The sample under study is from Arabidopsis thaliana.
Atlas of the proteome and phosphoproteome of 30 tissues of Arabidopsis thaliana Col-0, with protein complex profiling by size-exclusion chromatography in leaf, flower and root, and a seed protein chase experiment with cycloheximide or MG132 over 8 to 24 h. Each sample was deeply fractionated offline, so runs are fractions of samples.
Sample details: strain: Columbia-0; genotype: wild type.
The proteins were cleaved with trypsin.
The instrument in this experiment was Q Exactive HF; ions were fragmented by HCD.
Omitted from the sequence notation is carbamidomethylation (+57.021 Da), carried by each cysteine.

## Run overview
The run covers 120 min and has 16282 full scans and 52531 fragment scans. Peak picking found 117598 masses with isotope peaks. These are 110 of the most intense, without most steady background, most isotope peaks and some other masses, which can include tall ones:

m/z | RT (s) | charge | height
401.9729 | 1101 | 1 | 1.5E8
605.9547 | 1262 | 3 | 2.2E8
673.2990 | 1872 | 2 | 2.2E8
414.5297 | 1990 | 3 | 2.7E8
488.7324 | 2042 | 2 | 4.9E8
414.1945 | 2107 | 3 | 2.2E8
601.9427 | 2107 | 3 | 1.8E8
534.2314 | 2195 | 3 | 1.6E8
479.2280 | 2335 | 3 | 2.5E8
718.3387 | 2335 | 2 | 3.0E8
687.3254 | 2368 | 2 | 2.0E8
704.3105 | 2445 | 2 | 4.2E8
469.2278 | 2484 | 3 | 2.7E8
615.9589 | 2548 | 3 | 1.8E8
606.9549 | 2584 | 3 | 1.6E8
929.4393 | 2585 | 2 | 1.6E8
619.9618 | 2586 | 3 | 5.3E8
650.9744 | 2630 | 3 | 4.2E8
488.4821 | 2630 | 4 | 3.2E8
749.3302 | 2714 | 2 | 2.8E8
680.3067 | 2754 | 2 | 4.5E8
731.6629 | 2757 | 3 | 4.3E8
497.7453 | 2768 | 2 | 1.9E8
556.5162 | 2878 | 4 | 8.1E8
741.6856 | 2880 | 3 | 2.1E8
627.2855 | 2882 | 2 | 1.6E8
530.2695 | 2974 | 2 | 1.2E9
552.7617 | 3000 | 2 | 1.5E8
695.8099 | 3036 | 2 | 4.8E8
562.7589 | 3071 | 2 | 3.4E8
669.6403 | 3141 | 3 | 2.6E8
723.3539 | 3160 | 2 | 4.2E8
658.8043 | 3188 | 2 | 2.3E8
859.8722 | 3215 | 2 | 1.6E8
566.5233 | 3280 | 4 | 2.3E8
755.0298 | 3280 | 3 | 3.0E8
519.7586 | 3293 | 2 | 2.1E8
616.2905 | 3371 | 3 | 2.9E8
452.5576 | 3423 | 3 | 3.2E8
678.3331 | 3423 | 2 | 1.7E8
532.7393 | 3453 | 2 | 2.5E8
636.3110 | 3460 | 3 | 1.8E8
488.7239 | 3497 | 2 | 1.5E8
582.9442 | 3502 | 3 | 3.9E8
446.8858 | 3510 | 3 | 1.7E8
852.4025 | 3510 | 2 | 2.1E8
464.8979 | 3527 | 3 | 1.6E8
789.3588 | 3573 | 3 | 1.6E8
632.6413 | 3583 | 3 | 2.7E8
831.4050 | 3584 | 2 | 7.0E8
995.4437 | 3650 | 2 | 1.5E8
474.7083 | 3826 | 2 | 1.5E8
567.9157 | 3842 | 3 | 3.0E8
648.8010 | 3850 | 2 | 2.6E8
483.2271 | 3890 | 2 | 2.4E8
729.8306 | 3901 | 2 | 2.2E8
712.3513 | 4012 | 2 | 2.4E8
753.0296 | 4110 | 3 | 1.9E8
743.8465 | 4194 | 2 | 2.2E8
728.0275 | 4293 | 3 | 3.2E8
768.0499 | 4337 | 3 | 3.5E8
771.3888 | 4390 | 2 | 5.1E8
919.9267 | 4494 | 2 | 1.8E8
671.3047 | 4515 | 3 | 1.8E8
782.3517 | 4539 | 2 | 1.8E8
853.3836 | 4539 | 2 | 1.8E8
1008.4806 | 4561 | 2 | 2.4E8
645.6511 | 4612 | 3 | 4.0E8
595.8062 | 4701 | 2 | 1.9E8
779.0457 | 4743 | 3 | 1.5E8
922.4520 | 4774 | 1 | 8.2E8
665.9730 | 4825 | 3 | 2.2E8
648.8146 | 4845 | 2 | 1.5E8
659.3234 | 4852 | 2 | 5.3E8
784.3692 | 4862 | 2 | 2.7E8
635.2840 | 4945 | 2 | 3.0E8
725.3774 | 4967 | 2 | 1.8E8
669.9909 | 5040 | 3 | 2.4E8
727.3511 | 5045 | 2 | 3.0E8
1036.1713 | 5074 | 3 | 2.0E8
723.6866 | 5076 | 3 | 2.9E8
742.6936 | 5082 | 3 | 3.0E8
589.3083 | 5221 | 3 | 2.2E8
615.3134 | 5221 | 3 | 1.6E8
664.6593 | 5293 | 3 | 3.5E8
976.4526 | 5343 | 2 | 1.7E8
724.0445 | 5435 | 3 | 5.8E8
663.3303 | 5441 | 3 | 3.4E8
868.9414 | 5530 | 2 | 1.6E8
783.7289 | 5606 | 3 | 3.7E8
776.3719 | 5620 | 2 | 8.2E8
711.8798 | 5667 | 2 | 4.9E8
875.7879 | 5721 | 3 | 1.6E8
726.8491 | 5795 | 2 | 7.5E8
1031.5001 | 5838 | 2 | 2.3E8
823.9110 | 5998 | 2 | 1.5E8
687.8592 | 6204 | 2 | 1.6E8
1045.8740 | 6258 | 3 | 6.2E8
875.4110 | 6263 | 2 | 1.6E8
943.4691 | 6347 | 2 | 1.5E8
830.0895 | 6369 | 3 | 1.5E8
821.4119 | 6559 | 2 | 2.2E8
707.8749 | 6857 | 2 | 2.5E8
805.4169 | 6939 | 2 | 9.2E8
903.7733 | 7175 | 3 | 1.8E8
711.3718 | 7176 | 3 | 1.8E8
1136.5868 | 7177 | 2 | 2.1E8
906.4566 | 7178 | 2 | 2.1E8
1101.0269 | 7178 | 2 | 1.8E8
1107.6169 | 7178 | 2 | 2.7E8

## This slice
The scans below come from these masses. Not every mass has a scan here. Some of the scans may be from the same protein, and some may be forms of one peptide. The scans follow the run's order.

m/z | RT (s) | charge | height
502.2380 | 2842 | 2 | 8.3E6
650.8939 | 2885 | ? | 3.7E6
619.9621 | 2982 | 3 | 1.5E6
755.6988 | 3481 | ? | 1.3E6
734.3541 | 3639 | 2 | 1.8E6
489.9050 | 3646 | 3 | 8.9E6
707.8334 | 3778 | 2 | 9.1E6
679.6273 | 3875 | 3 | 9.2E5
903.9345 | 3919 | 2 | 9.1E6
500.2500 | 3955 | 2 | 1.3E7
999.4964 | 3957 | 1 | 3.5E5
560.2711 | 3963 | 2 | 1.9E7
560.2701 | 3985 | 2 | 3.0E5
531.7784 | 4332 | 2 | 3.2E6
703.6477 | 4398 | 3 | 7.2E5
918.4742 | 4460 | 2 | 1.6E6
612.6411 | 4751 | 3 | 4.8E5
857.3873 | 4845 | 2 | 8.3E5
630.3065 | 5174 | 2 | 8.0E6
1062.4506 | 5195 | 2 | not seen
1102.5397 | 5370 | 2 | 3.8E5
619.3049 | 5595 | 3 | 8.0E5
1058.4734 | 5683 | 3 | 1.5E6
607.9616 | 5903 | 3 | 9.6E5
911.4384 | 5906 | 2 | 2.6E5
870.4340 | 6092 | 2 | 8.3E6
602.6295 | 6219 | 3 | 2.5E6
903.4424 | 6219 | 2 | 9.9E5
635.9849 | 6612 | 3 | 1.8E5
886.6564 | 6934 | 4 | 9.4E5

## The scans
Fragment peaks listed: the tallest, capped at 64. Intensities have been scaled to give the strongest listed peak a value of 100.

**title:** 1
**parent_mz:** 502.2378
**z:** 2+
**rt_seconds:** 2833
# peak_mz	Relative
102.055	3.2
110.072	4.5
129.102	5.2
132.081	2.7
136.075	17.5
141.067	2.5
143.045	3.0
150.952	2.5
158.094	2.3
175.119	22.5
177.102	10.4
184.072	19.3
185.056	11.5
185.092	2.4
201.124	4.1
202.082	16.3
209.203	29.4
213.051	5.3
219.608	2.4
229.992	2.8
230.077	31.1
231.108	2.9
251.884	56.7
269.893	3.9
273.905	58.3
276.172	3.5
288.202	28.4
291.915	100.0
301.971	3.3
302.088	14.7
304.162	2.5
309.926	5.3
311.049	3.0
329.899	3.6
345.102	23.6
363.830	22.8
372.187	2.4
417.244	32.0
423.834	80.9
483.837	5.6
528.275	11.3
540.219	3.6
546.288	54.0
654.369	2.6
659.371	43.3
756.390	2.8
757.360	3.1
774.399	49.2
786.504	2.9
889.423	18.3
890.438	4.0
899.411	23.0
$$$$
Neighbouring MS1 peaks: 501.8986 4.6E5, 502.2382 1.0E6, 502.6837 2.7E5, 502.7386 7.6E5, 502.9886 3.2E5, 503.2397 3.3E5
Likeliest peptide: NDDLEEIR - 80%; NDDIEELR - 20%
Mass alone cannot separate the I and L versions.
From: Protein kinase domain-containing protein (At5g57610, A0A178UE09)
Peak assignments under the best match: 102.055 immonium E; 158.094 y1-17; 175.119 y1; 202.082 a2; 213.051 b2-17; 230.077 b2; 288.202 y2; 345.102 b3; 417.244 y3; 528.275 y4-18; 546.288 y4; 659.371 y5; 756.390 y6-18; 774.399 y6; 889.423 y7

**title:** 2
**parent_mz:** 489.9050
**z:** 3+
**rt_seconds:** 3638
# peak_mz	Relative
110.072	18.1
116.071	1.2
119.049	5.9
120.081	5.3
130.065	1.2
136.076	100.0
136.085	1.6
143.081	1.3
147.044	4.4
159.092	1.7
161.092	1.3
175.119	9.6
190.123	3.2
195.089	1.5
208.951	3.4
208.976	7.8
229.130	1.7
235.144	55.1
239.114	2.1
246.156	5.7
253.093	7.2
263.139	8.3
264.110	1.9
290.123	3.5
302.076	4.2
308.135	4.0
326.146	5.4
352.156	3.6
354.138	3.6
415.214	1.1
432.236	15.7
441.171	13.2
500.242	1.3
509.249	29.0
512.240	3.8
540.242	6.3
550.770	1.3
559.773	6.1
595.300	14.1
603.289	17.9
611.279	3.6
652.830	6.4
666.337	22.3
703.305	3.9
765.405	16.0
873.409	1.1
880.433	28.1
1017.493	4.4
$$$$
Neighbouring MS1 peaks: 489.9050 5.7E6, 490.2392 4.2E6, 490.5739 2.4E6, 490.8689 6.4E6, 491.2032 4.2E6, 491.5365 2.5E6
Likeliest peptide: YVSTHDVAYWAR - 99%
From: Alpha,alpha-trehalose-phosphate synthase [UDP-forming] 5 (TPS5, O23617)
Peak assignments: 110.072 immonium H; 136.076 immonium Y; 159.092 immonium W; 175.119 y1; 229.130 y2-17; 235.144 a2; 239.114 internal TH; 246.156 y2; 253.093 internal HD; 263.139 b2; 308.135 internal STH-18; 326.146 internal STH; 352.156 b6^2+; 354.138 internal THD; 415.214 y3-17; 432.236 y3; 441.171 internal STHD; 500.242 y8-18^2+; 509.249 y8^2+; 550.770 y9-18^2+; 559.773 y9^2+; 595.300 y4; 603.289 y10^2+; 652.830 y11^2+; 666.337 y5; 703.305 b6; 765.405 y6; 873.409 b8; 880.433 y7; 1017.493 y8

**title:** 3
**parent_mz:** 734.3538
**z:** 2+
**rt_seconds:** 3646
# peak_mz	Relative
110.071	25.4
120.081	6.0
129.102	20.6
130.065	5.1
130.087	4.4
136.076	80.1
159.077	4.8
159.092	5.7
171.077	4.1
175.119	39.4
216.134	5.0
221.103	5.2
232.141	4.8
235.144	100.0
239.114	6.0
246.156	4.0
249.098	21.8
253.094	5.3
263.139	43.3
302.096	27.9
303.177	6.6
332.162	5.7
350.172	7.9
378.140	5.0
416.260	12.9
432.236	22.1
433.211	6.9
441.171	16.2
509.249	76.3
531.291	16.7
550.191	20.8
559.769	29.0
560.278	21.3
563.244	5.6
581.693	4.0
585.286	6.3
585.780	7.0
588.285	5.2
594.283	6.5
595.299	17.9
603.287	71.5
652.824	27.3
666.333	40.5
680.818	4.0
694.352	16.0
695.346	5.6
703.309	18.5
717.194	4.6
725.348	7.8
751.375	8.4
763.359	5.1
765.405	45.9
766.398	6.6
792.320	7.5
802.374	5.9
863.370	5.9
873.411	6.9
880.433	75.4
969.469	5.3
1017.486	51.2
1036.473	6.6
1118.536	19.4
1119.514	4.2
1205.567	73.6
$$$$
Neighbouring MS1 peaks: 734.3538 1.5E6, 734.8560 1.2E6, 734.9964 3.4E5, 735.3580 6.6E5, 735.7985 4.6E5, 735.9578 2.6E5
Same neutral mass as scan 2, in a different charge state and at about the same time. Recurring here: scan 2's y5, y6, y7, y8, y8^2+, y9^2+, y10^2+ and y11^2+.
Likeliest peptide: YVSTHDVAYWAR - 99%
From: Alpha,alpha-trehalose-phosphate synthase [UDP-forming] 5 (TPS5, O23617)
Peak assignments: 110.071 immonium H; 136.076 immonium Y; 159.092 immonium W; 175.119 y1; 221.103 internal TH-18; 235.144 a2; 239.114 internal TH; 246.156 y2; 253.094 internal HD; 263.139 b2; 332.162 b3-18; 350.172 b3; 432.236 y3; 433.211 b4-18; 441.171 internal STHD; 509.249 y8^2+; 559.769 y9^2+; 588.285 b5; 594.283 y10-18^2+; 595.299 y4; 603.287 y10^2+; 652.824 y11^2+; 666.333 y5; 703.309 b6; 725.348 precursor-18^2+; 765.405 y6; 802.374 b7; 873.411 b8; 880.433 y7; 1017.486 y8; 1036.473 b9; 1118.536 y9; 1205.567 y10

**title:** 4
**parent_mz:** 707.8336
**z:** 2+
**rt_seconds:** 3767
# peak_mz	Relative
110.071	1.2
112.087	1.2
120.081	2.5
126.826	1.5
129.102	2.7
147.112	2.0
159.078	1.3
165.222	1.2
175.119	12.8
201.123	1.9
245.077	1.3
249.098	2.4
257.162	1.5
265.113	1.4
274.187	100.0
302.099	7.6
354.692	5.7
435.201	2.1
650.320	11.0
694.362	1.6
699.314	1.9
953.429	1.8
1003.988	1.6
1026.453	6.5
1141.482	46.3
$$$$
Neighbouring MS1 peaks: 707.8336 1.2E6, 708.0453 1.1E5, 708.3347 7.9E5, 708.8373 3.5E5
Likeliest peptide: unknown

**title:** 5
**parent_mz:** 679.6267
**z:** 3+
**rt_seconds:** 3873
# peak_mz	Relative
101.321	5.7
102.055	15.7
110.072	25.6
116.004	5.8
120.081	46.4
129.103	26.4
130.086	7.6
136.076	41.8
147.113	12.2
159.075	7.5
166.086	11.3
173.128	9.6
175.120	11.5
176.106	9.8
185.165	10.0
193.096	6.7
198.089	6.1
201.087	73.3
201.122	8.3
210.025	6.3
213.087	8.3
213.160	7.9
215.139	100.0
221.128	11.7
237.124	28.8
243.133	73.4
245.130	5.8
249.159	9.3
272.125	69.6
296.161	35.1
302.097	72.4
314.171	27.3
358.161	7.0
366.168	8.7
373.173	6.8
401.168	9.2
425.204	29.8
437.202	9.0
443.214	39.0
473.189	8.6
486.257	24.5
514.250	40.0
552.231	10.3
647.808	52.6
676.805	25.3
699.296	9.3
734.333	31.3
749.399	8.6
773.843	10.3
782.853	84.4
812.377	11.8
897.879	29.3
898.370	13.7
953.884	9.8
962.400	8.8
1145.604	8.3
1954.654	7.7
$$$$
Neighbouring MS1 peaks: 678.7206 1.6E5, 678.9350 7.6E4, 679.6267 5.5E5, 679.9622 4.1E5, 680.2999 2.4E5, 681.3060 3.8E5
Likeliest peptide: IEDDPDGSGTTHLFNCMK - 99%
From: Exocyst complex component SEC5B (SEC5B, F4HWE6)
Peak assignments: 102.055 immonium E; 110.072 immonium H; 120.081 immonium F; 129.103 y1-18; 130.086 y1-17; 147.113 y1; 215.139 a2; 243.133 b2; 358.161 b3; 473.189 b4; 552.231 y4; 676.805 y12^2+; 699.296 y5; 734.333 y13^2+; 773.843 y14-18^2+; 782.853 y14^2+; 812.377 y6; 897.879 y16^2+; 953.884 y17-17^2+; 962.400 y17^2+

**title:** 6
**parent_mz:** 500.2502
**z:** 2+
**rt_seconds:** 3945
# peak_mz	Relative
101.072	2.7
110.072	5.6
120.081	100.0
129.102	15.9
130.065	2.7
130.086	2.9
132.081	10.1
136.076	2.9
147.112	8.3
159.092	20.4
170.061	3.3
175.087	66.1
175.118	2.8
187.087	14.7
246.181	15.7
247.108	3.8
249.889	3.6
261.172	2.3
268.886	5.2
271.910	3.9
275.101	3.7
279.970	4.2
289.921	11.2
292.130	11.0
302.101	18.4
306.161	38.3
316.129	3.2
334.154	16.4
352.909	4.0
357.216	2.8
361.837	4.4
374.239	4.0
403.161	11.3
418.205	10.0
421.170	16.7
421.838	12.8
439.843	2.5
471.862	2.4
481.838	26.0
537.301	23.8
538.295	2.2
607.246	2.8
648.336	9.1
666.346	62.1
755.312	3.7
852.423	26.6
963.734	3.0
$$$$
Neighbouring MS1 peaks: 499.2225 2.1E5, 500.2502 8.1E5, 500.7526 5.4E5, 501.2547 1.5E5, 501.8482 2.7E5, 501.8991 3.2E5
Likeliest peptide: FWEYQVK - 99%
From: hypothetical protein (AT9943_LOCUS11677, A0A7G2EPF5)
Peak assignments: 101.072 immonium Q; 120.081 immonium F; 129.102 y1-18; 130.086 y1-17; 136.076 immonium Y; 147.112 y1; 159.092 immonium W; 246.181 y2; 292.130 internal YQ; 306.161 a2; 316.129 internal WE; 334.154 b2; 357.216 y3-17; 374.239 y3; 403.161 internal EYQ-18; 418.205 y6-17^2+; 421.170 internal EYQ; 537.301 y4; 607.246 internal WEYQ; 648.336 y5-18; 666.346 y5; 852.423 y6

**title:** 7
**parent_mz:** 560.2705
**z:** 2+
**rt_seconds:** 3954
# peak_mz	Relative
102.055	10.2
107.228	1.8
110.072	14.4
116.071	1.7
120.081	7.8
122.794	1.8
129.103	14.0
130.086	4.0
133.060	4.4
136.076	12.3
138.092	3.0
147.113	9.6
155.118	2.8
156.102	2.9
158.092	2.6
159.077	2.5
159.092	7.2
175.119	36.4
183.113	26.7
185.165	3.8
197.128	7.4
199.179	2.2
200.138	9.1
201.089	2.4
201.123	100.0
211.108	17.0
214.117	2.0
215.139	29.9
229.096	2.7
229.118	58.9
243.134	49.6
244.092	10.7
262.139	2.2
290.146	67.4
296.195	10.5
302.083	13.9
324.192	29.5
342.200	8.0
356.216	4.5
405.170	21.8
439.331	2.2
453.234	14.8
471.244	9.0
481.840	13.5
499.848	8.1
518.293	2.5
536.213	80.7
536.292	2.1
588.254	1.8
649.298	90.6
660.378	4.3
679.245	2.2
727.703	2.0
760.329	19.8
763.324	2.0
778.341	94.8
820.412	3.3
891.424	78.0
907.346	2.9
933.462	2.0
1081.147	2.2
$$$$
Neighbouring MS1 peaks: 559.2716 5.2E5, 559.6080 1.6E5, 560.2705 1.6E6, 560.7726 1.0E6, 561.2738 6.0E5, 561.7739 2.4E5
Likeliest peptide: EVIEIMDDR - 99%
From: Trypsin family protein with PDZ domain-containing protein (DEG14, A0A178UPC0)
Peak assignments: 102.055 a1; 158.092 y1-17; 175.119 y1; 201.123 a2; 211.108 b2-18; 215.139 internal IE-28; 229.118 b2; 243.134 internal IE; 290.146 y2; 324.192 b3-18; 342.200 b3; 356.216 internal IEI; 405.170 y3; 453.234 b4-18; 471.244 b4; 536.213 y4; 649.298 y5; 760.329 y6-18; 778.341 y6; 891.424 y7

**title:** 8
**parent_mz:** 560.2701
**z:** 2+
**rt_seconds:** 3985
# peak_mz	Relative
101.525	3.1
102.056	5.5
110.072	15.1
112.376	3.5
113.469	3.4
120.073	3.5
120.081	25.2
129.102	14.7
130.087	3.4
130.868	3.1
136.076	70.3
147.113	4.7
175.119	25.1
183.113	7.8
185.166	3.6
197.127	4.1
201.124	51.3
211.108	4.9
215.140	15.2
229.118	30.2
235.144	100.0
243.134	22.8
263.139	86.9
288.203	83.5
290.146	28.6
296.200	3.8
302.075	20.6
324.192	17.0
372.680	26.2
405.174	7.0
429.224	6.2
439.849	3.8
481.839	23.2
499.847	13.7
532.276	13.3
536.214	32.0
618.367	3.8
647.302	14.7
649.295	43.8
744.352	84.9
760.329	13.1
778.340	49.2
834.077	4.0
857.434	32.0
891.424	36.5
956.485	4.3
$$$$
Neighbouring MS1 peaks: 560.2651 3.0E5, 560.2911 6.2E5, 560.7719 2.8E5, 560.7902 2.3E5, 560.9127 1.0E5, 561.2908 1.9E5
Same precursor as scan 7. Recurring here: scan 7's b2, y1, y2, y3, y4, y5, y6 and y7.
Likeliest peptide: EVIEIMDDR - 99%
From: Trypsin family protein with PDZ domain-containing protein (DEG14, A0A178UPC0)
Peak assignments: 102.056 a1; 175.119 y1; 201.124 a2; 211.108 b2-18; 229.118 b2; 290.146 y2; 324.192 b3-18; 405.174 y3; 536.214 y4; 649.295 y5; 760.329 y6-18; 778.340 y6; 891.424 y7

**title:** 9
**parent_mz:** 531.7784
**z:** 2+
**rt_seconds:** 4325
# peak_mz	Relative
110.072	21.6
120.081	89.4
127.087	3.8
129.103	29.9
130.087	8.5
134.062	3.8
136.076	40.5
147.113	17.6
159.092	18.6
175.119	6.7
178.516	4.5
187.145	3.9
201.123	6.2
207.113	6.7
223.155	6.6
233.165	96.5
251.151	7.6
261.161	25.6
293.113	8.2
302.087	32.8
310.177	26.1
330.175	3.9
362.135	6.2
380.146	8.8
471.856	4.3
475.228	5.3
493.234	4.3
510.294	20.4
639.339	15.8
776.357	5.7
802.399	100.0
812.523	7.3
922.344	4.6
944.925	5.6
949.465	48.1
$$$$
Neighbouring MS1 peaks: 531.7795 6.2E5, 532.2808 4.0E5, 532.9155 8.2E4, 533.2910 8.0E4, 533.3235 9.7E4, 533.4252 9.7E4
Likeliest peptide: IFYESLYK - 99%
From: T20H2.23 protein (T20H2.23, Q9LNS7)
Peak assignments: 120.081 immonium F; 129.103 y1-18; 130.087 y1-17; 136.076 immonium Y; 147.113 y1; 201.123 internal SL; 233.165 a2; 261.161 b2; 293.113 internal YE; 310.177 y2; 362.135 internal YES-18; 380.146 internal YES; 493.234 internal YESL; 510.294 y4; 639.339 y5; 802.399 y6; 949.465 y7

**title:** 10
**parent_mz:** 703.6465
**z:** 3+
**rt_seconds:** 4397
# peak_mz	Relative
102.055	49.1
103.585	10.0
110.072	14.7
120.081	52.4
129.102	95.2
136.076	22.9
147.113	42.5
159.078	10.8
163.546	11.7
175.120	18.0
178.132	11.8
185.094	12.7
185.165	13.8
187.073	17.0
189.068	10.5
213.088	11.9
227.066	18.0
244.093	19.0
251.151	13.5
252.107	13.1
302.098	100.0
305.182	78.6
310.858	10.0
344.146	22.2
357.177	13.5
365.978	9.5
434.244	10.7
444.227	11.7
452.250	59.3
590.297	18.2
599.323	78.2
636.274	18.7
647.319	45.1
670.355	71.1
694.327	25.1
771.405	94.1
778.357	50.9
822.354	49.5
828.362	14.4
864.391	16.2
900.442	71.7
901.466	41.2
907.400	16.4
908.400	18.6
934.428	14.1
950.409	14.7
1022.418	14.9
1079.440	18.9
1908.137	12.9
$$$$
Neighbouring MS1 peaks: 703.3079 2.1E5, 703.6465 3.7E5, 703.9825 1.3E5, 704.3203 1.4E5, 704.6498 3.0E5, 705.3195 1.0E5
Likeliest peptide: KAFNEGMEDGEETAFFGTK selected as M+1 - 99%
From: 1-aminocyclopropane-1-carboxylate oxidase 5 (At1g77330, Q0WPW4)
Peak assignments: 102.055 immonium E; 120.081 immonium F; 129.102 y1-18; 147.113 y1; 159.078 internal GT; 187.073 internal EG; 189.068 internal GM; 244.093 internal NE; 302.098 internal EDG; 305.182 y3; 434.244 y4-18; 444.227 b4-17; 452.250 y4; 590.297 b5; 599.323 y5; 647.319 b6; 670.355 y6; 771.405 y7; 778.357 b7; 900.442 y8; 907.400 b8; 908.400 b8 isotope; 1022.418 b9; 1079.440 b10

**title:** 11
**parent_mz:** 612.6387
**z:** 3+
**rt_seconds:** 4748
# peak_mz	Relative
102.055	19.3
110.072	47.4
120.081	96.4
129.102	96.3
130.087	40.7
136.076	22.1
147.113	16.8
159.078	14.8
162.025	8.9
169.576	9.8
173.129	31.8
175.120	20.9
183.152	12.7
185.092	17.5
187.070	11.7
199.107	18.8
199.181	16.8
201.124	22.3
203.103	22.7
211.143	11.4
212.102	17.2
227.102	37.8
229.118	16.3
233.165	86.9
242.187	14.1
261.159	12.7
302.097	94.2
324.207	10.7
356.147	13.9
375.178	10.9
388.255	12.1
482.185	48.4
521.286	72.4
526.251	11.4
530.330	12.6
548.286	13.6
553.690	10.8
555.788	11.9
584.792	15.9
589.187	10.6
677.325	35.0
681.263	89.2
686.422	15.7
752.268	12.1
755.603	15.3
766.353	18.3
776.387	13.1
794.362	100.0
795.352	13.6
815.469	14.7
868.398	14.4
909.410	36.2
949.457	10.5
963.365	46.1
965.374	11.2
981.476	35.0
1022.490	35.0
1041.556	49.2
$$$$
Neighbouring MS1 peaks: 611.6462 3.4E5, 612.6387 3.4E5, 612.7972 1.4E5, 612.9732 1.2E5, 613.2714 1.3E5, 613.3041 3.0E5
Likeliest peptide: HGPMEEIPEEGVAALAGK selected as M+1 - 90%
From: hypothetical protein (AT9943_LOCUS11677, A0A7G2EPF5)
Peak assignments: 102.055 immonium E; 110.072 immonium H; 129.102 y1-18; 130.087 y1-17; 147.113 y1; 356.147 internal PEE; 388.255 y4; 521.286 y11^2+; 530.330 y6; 681.263 b6; 686.422 y8; 766.353 a7; 794.362 b7; 815.469 y9; 1041.556 y11

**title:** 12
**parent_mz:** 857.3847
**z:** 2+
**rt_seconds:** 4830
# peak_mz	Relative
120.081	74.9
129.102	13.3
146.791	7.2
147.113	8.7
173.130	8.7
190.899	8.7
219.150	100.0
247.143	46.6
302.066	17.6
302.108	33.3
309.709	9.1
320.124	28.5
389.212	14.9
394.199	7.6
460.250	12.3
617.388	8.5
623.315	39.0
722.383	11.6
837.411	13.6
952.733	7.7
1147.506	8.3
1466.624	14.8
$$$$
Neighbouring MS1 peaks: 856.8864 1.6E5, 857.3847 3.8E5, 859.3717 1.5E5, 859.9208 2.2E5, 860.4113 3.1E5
Likeliest peptide: FVFGDYM(ox)DVYANQK selected as M+1 - 99%
From: 1-aminocyclopropane-1-carboxylate oxidase 5 (At1g77330, Q0WPW4)
Peak assignments: 120.081 immonium F; 129.102 y1-18; 147.113 y1; 219.150 a2; 247.143 b2; 320.124 internal FGD; 389.212 y3; 460.250 y4; 623.315 y5; 722.383 y6; 837.411 y7; 1147.506 y9; 1466.624 y12

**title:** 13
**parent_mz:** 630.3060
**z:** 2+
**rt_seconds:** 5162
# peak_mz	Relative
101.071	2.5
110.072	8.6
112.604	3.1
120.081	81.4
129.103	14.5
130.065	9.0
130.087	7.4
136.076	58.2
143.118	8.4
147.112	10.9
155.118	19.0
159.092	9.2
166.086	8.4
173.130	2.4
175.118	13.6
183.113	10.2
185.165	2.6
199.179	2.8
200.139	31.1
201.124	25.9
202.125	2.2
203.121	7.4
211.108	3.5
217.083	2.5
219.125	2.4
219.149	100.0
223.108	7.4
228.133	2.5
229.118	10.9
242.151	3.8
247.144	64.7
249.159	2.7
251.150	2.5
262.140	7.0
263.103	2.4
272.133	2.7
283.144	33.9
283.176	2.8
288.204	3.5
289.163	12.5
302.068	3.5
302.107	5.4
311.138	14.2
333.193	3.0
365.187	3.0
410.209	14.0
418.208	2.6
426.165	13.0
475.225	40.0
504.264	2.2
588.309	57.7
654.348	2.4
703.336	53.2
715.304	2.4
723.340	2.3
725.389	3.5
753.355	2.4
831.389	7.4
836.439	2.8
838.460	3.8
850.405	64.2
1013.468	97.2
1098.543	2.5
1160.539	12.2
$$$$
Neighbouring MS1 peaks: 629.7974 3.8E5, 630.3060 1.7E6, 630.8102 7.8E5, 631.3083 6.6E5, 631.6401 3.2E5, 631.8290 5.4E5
Likeliest peptide: VFYFDIGENR - 99%
From: Transcription factor Pur-alpha 1 (PURA1, Q9SKZ1)
Peak assignments: 120.081 immonium F; 136.076 immonium Y; 175.118 y1; 201.124 internal DI-28; 202.125 internal DI-28 isotope; 219.149 a2; 229.118 internal DI; 247.144 b2; 263.103 internal FD; 272.133 y2-17; 283.144 internal FY-28; 289.163 y2; 311.138 internal FY; 410.209 b3; 418.208 y3; 426.165 internal YFD; 475.225 y4; 588.309 y5; 703.336 y6; 850.405 y7; 1013.468 y8; 1160.539 y9

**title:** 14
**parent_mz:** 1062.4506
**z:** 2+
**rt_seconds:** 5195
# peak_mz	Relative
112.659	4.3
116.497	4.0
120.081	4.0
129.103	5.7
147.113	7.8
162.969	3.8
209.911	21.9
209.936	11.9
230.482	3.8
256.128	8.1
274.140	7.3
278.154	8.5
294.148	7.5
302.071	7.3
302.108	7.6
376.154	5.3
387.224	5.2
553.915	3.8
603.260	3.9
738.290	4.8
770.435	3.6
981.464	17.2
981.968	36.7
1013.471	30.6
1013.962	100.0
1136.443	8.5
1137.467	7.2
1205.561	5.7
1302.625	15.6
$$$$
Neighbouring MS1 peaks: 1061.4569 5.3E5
Likeliest peptide: no reliable match

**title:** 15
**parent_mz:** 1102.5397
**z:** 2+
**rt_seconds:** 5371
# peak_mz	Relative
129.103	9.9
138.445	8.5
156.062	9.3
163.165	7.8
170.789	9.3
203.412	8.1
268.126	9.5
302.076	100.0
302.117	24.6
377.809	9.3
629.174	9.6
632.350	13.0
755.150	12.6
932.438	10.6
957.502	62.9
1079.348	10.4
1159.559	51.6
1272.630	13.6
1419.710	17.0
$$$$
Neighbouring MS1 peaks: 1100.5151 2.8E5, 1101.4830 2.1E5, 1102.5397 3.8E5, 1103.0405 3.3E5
Likeliest peptide: VGIEGAEEFLSDPNNGVTEVK - 90%
From: Thioredoxin superfamily protein (PDI, A0A1P8BCR2)
Peak assignments: 129.103 a2; 632.350 y6; 932.438 b9; 957.502 y9; 1159.559 y11; 1272.630 y12; 1419.710 y13

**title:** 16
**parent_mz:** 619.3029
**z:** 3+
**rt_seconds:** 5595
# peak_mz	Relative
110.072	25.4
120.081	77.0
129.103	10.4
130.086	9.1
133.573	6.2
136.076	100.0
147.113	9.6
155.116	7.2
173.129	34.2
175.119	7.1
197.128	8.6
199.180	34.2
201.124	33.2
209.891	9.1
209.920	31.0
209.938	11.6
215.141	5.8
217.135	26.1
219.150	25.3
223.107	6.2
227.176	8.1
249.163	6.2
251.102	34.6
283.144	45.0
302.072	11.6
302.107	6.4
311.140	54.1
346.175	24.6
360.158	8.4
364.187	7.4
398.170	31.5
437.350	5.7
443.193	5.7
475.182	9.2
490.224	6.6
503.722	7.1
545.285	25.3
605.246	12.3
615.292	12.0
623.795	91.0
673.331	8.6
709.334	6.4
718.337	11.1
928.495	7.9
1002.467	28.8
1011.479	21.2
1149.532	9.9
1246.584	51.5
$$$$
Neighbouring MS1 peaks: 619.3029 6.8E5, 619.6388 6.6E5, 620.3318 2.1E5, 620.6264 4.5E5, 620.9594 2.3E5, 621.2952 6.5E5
Likeliest peptide: LSYFVPFDDNINFHK - 99%
From: Respiratory burst oxidase homolog protein F (RBOHF, O48538)
Peak assignments: 110.072 immonium H; 120.081 immonium F; 129.103 y1-18; 130.086 y1-17; 136.076 immonium Y; 147.113 y1; 173.129 a2; 197.128 internal VP; 201.124 b2; 223.107 internal SY-28; 251.102 internal SY; 283.144 internal YF-28; 311.140 internal YF; 346.175 b3-18; 360.158 internal PFD; 364.187 b3; 398.170 internal SYF; 475.182 internal PFDD; 545.285 y4; 623.795 y10^2+; 673.331 y11^2+; 1002.467 y8; 1149.532 y9; 1246.584 y10

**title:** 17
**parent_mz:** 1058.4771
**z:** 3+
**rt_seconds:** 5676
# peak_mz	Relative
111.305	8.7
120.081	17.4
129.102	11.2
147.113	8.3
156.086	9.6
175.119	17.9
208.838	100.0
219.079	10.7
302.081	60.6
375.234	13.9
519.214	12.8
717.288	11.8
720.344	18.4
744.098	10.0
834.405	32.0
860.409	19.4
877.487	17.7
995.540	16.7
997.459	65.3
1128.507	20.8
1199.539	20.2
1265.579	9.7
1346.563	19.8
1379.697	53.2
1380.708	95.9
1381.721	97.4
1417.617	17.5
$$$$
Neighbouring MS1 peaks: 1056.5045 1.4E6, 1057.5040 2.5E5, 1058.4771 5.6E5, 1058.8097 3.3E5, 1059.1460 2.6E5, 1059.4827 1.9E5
Likeliest peptide: none found

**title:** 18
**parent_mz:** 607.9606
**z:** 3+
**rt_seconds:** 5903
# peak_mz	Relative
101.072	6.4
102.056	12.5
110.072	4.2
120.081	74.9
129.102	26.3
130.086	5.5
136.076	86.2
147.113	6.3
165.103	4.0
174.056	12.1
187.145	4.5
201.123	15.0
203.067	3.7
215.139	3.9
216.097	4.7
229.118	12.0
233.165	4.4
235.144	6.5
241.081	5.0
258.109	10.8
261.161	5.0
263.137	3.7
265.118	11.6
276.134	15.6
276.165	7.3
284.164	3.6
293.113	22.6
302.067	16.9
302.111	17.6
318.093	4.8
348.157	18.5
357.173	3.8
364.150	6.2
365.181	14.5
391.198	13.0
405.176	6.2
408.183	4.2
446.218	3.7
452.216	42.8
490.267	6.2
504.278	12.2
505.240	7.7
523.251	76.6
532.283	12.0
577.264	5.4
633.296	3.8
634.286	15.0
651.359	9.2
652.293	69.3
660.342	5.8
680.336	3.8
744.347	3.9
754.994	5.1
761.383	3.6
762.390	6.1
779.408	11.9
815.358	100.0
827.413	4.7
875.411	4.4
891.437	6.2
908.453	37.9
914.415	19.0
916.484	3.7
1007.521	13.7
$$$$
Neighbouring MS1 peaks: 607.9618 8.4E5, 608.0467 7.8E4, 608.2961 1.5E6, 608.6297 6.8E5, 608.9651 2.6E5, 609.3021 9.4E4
Likeliest peptide: FKDIFQEVYEASW(diox)K - 90%
From: Cytosolic isocitrate dehydrogenase [NADP] (CICDH, Q9SRZ6)
Peak assignments: 101.072 immonium Q; 102.056 immonium E; 120.081 immonium F; 129.102 y1-18; 130.086 y1-17; 136.076 immonium Y; 147.113 y1; 201.123 internal DI-28; 229.118 internal DI; 233.165 internal IF-28; 235.144 internal VY-28; 258.109 internal QE; 261.161 internal IF; 263.137 internal VY; 265.118 internal YE-28; 276.134 internal FQ; 293.113 internal YE; 348.157 y2-17; 364.150 internal YEA; 365.181 y2; 391.198 b3; 405.176 internal FQE; 408.183 y6^2+; 446.218 b7-17^2+; 452.216 y3; 504.278 b4; 505.240 y4-18; 523.251 y4; 577.264 y9-18^2+; 634.286 y5-18; 652.293 y5; 762.390 b6-17; 779.408 b6; 815.358 y6; 908.453 b7; 914.415 y7; 1007.521 b8

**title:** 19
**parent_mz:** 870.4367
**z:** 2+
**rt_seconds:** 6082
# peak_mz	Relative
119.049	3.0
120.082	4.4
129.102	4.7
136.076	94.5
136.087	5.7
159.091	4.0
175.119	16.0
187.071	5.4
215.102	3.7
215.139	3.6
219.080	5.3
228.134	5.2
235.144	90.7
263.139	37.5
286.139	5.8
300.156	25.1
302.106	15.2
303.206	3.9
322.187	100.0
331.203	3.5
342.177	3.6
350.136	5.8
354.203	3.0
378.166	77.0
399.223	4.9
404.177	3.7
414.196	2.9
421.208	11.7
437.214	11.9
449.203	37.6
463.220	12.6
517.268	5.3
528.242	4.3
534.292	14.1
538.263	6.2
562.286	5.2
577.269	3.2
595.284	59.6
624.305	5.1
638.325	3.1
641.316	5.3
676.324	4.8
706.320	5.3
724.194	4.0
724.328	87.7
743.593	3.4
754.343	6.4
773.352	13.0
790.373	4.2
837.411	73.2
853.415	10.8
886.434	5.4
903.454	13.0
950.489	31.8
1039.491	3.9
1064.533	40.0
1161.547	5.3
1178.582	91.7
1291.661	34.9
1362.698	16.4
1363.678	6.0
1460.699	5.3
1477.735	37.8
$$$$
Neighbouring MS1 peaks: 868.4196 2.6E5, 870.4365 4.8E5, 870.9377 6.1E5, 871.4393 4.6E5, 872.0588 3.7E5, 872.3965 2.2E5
Likeliest peptide: YVDALNNLIEGTDFR - 99%
From: Protein kinase domain-containing protein (At5g57610, A0A178UE09)
Peak assignments: 120.082 immonium F; 136.076 immonium Y; 175.119 y1; 187.071 internal DA; 215.102 internal VD; 228.134 internal LN; 235.144 a2; 263.139 b2; 286.139 internal VDA; 300.156 internal DAL; 322.187 y2; 342.177 internal LNN; 378.166 b3; 399.223 internal VDAL; 414.196 internal DALN; 421.208 a4; 437.214 y3; 449.203 b4; 534.292 a5; 538.263 y4; 562.286 b5; 577.269 y5-18; 595.284 y5; 676.324 b6; 706.320 y6-18; 724.328 y6; 773.352 b7-17; 790.373 b7; 837.411 y7; 886.434 b8-17; 903.454 b8; 950.489 y8; 1064.533 y9; 1161.547 y10-17; 1178.582 y10; 1291.661 y11; 1362.698 y12; 1460.699 y13-17; 1477.735 y13

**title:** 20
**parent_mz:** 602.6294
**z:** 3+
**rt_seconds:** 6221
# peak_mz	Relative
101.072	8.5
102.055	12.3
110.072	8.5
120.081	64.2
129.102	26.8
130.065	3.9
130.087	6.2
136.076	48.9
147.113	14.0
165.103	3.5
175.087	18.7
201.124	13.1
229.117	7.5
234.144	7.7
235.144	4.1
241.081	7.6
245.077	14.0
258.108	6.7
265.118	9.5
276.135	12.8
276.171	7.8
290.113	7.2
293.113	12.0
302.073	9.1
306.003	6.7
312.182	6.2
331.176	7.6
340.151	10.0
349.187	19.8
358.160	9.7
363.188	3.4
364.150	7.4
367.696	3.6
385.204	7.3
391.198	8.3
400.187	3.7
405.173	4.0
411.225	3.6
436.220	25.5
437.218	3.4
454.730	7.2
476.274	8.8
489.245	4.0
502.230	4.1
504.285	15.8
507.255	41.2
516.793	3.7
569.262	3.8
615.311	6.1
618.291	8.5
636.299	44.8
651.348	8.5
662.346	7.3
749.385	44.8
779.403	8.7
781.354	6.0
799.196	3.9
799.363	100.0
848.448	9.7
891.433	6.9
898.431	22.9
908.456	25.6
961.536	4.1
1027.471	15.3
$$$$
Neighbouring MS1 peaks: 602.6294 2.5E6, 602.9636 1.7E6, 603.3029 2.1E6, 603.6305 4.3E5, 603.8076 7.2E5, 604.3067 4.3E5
Relative to scan 18, this peptide measures about 15.99 Da lighter. Recurring here: that scan's b3, b4, b6, b7 and y1. Shifted by that mass: that scan's y2 to 349.187, y3 to 436.220, y4 to 507.255, y5 to 636.299, y6 to 799.363.
Likeliest peptide: FKDIFQEVYEASW(ox)K - 90%
From: Cytosolic isocitrate dehydrogenase [NADP] (CICDH, Q9SRZ6)
Peak assignments: 101.072 immonium Q; 102.055 immonium E; 120.081 immonium F; 129.102 y1-18; 130.087 y1-17; 136.076 immonium Y; 147.113 y1; 201.124 internal DI-28; 229.117 internal DI; 258.108 internal QE; 265.118 internal YE-28; 276.135 internal FQ; 276.171 b2; 290.113 internal SW(ox); 293.113 internal YE; 331.176 y2-18; 349.187 y2; 364.150 internal YEA; 391.198 b3; 400.187 y6^2+; 436.220 y3; 454.730 b7^2+; 489.245 y4-18; 504.285 b4; 507.255 y4; 569.262 y9-18^2+; 618.291 y5-18; 636.299 y5; 651.348 b5; 779.403 b6; 781.354 y6-18; 799.363 y6; 891.433 b7-17; 898.431 y7; 908.456 b7; 1027.471 y8

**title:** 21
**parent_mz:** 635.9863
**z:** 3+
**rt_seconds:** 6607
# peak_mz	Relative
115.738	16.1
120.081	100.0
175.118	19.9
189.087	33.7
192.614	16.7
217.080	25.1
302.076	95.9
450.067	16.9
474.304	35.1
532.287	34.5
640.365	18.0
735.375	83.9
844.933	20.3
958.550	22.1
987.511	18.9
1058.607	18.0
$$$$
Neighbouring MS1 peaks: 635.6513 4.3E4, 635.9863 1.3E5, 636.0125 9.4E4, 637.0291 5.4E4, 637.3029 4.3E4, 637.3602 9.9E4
Likeliest peptide: SEDM(ox)FAHIEEILISVR selected as M+1 - 90%
From: Exocyst complex component SEC5B (SEC5B, F4HWE6)
Peak assignments: 120.081 immonium F; 175.118 y1; 189.087 a2; 217.080 b2; 474.304 y4; 640.365 y11^2+; 844.933 y14^2+; 958.550 y8

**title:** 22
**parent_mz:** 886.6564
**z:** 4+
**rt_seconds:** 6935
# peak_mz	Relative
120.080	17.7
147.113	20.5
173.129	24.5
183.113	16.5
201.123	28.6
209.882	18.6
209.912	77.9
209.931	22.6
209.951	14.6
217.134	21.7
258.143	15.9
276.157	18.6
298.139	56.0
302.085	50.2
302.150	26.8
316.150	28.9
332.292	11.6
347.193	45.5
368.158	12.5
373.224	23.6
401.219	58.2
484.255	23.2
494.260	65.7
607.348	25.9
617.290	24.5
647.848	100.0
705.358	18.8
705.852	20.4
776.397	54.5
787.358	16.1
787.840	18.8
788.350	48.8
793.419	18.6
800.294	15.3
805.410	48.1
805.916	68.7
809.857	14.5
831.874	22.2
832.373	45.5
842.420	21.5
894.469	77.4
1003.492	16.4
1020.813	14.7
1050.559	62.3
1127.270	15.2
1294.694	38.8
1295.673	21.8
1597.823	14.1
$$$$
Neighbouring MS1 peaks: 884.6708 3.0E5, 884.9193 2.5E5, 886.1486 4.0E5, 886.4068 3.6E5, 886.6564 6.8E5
Likeliest peptide: no reliable match

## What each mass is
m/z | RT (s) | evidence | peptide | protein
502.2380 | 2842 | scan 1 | NDDLEEIR (I or L uncertain) | Protein kinase domain-containing protein (A0A178UE09)
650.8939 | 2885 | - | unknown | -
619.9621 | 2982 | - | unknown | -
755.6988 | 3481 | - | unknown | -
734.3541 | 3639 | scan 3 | YVSTHDVAYWAR | TPS5
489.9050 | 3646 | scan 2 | YVSTHDVAYWAR | TPS5
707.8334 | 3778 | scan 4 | unknown | -
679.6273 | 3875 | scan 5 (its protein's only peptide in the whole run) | IEDDPDGSGTTHLFNCMK | SEC5B (rests on one peptide)
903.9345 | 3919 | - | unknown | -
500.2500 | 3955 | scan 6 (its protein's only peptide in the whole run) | FWEYQVK | hypothetical protein (A0A7G2EPF5) (rests on one peptide)
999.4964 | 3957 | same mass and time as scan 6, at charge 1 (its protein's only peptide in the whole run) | FWEYQVK | hypothetical protein (A0A7G2EPF5) (rests on one peptide)
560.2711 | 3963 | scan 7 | EVIEIMDDR | DEG14
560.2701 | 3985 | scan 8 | EVIEIMDDR | DEG14
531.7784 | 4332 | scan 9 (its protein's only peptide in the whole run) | IFYESLYK | T20H2.23 (rests on one peptide)
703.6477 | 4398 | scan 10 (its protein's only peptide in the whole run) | KAFNEGMEDGEETAFFGTK selected as M+1 | At1g77330 (rests on one peptide)
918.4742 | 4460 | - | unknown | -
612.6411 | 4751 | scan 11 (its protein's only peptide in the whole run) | HGPMEEIPEEGVAALAGK selected as M+1 | hypothetical protein (A0A7G2EPF5) (rests on one peptide)
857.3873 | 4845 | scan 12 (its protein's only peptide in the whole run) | FVFGDYM(ox)DVYANQK selected as M+1 | At1g77330 (rests on one peptide)
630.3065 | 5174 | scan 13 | VFYFDIGENR | PURA1
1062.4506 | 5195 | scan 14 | unknown | -
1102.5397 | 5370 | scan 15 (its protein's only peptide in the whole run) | VGIEGAEEFLSDPNNGVTEVK | PDI (rests on one peptide)
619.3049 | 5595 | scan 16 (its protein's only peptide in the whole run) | LSYFVPFDDNINFHK | RBOHF (rests on one peptide)
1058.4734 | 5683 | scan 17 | unknown | -
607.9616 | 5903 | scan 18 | FKDIFQEVYEASW(diox)K | CICDH
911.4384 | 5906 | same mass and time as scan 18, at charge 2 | FKDIFQEVYEASW(diox)K | CICDH
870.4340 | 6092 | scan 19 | YVDALNNLIEGTDFR | Protein kinase domain-containing protein (A0A178UE09)
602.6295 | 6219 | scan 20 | FKDIFQEVYEASW(ox)K | CICDH
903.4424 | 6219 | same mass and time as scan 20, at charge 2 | FKDIFQEVYEASW(ox)K | CICDH
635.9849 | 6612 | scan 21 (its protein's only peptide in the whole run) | SEDM(ox)FAHIEEILISVR selected as M+1 | SEC5B (rests on one peptide)
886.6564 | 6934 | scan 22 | unknown | -

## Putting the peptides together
- Scans 1 and 19: 2 peptides of Protein kinase domain-containing protein (At5g57610, A0A178UE09). These scans cover residues 147-161 and 778-785 of its 1054 residues.
- Scans 5 and 21: 2 peptides of Exocyst complex component SEC5B (SEC5B, F4HWE6). These scans cover residues 295-312 and 718-733 of its 1090 residues.
- Scans 6 and 11: 2 peptides of hypothetical protein (AT9943_LOCUS11677, A0A7G2EPF5). These scans cover residues 92-98 and 305-322 of its 1062 residues.
- Scans 10 and 12: 2 peptides of 1-aminocyclopropane-1-carboxylate oxidase 5 (At1g77330, Q0WPW4). These scans cover residues 143-161 and 280-293 of its 307 residues.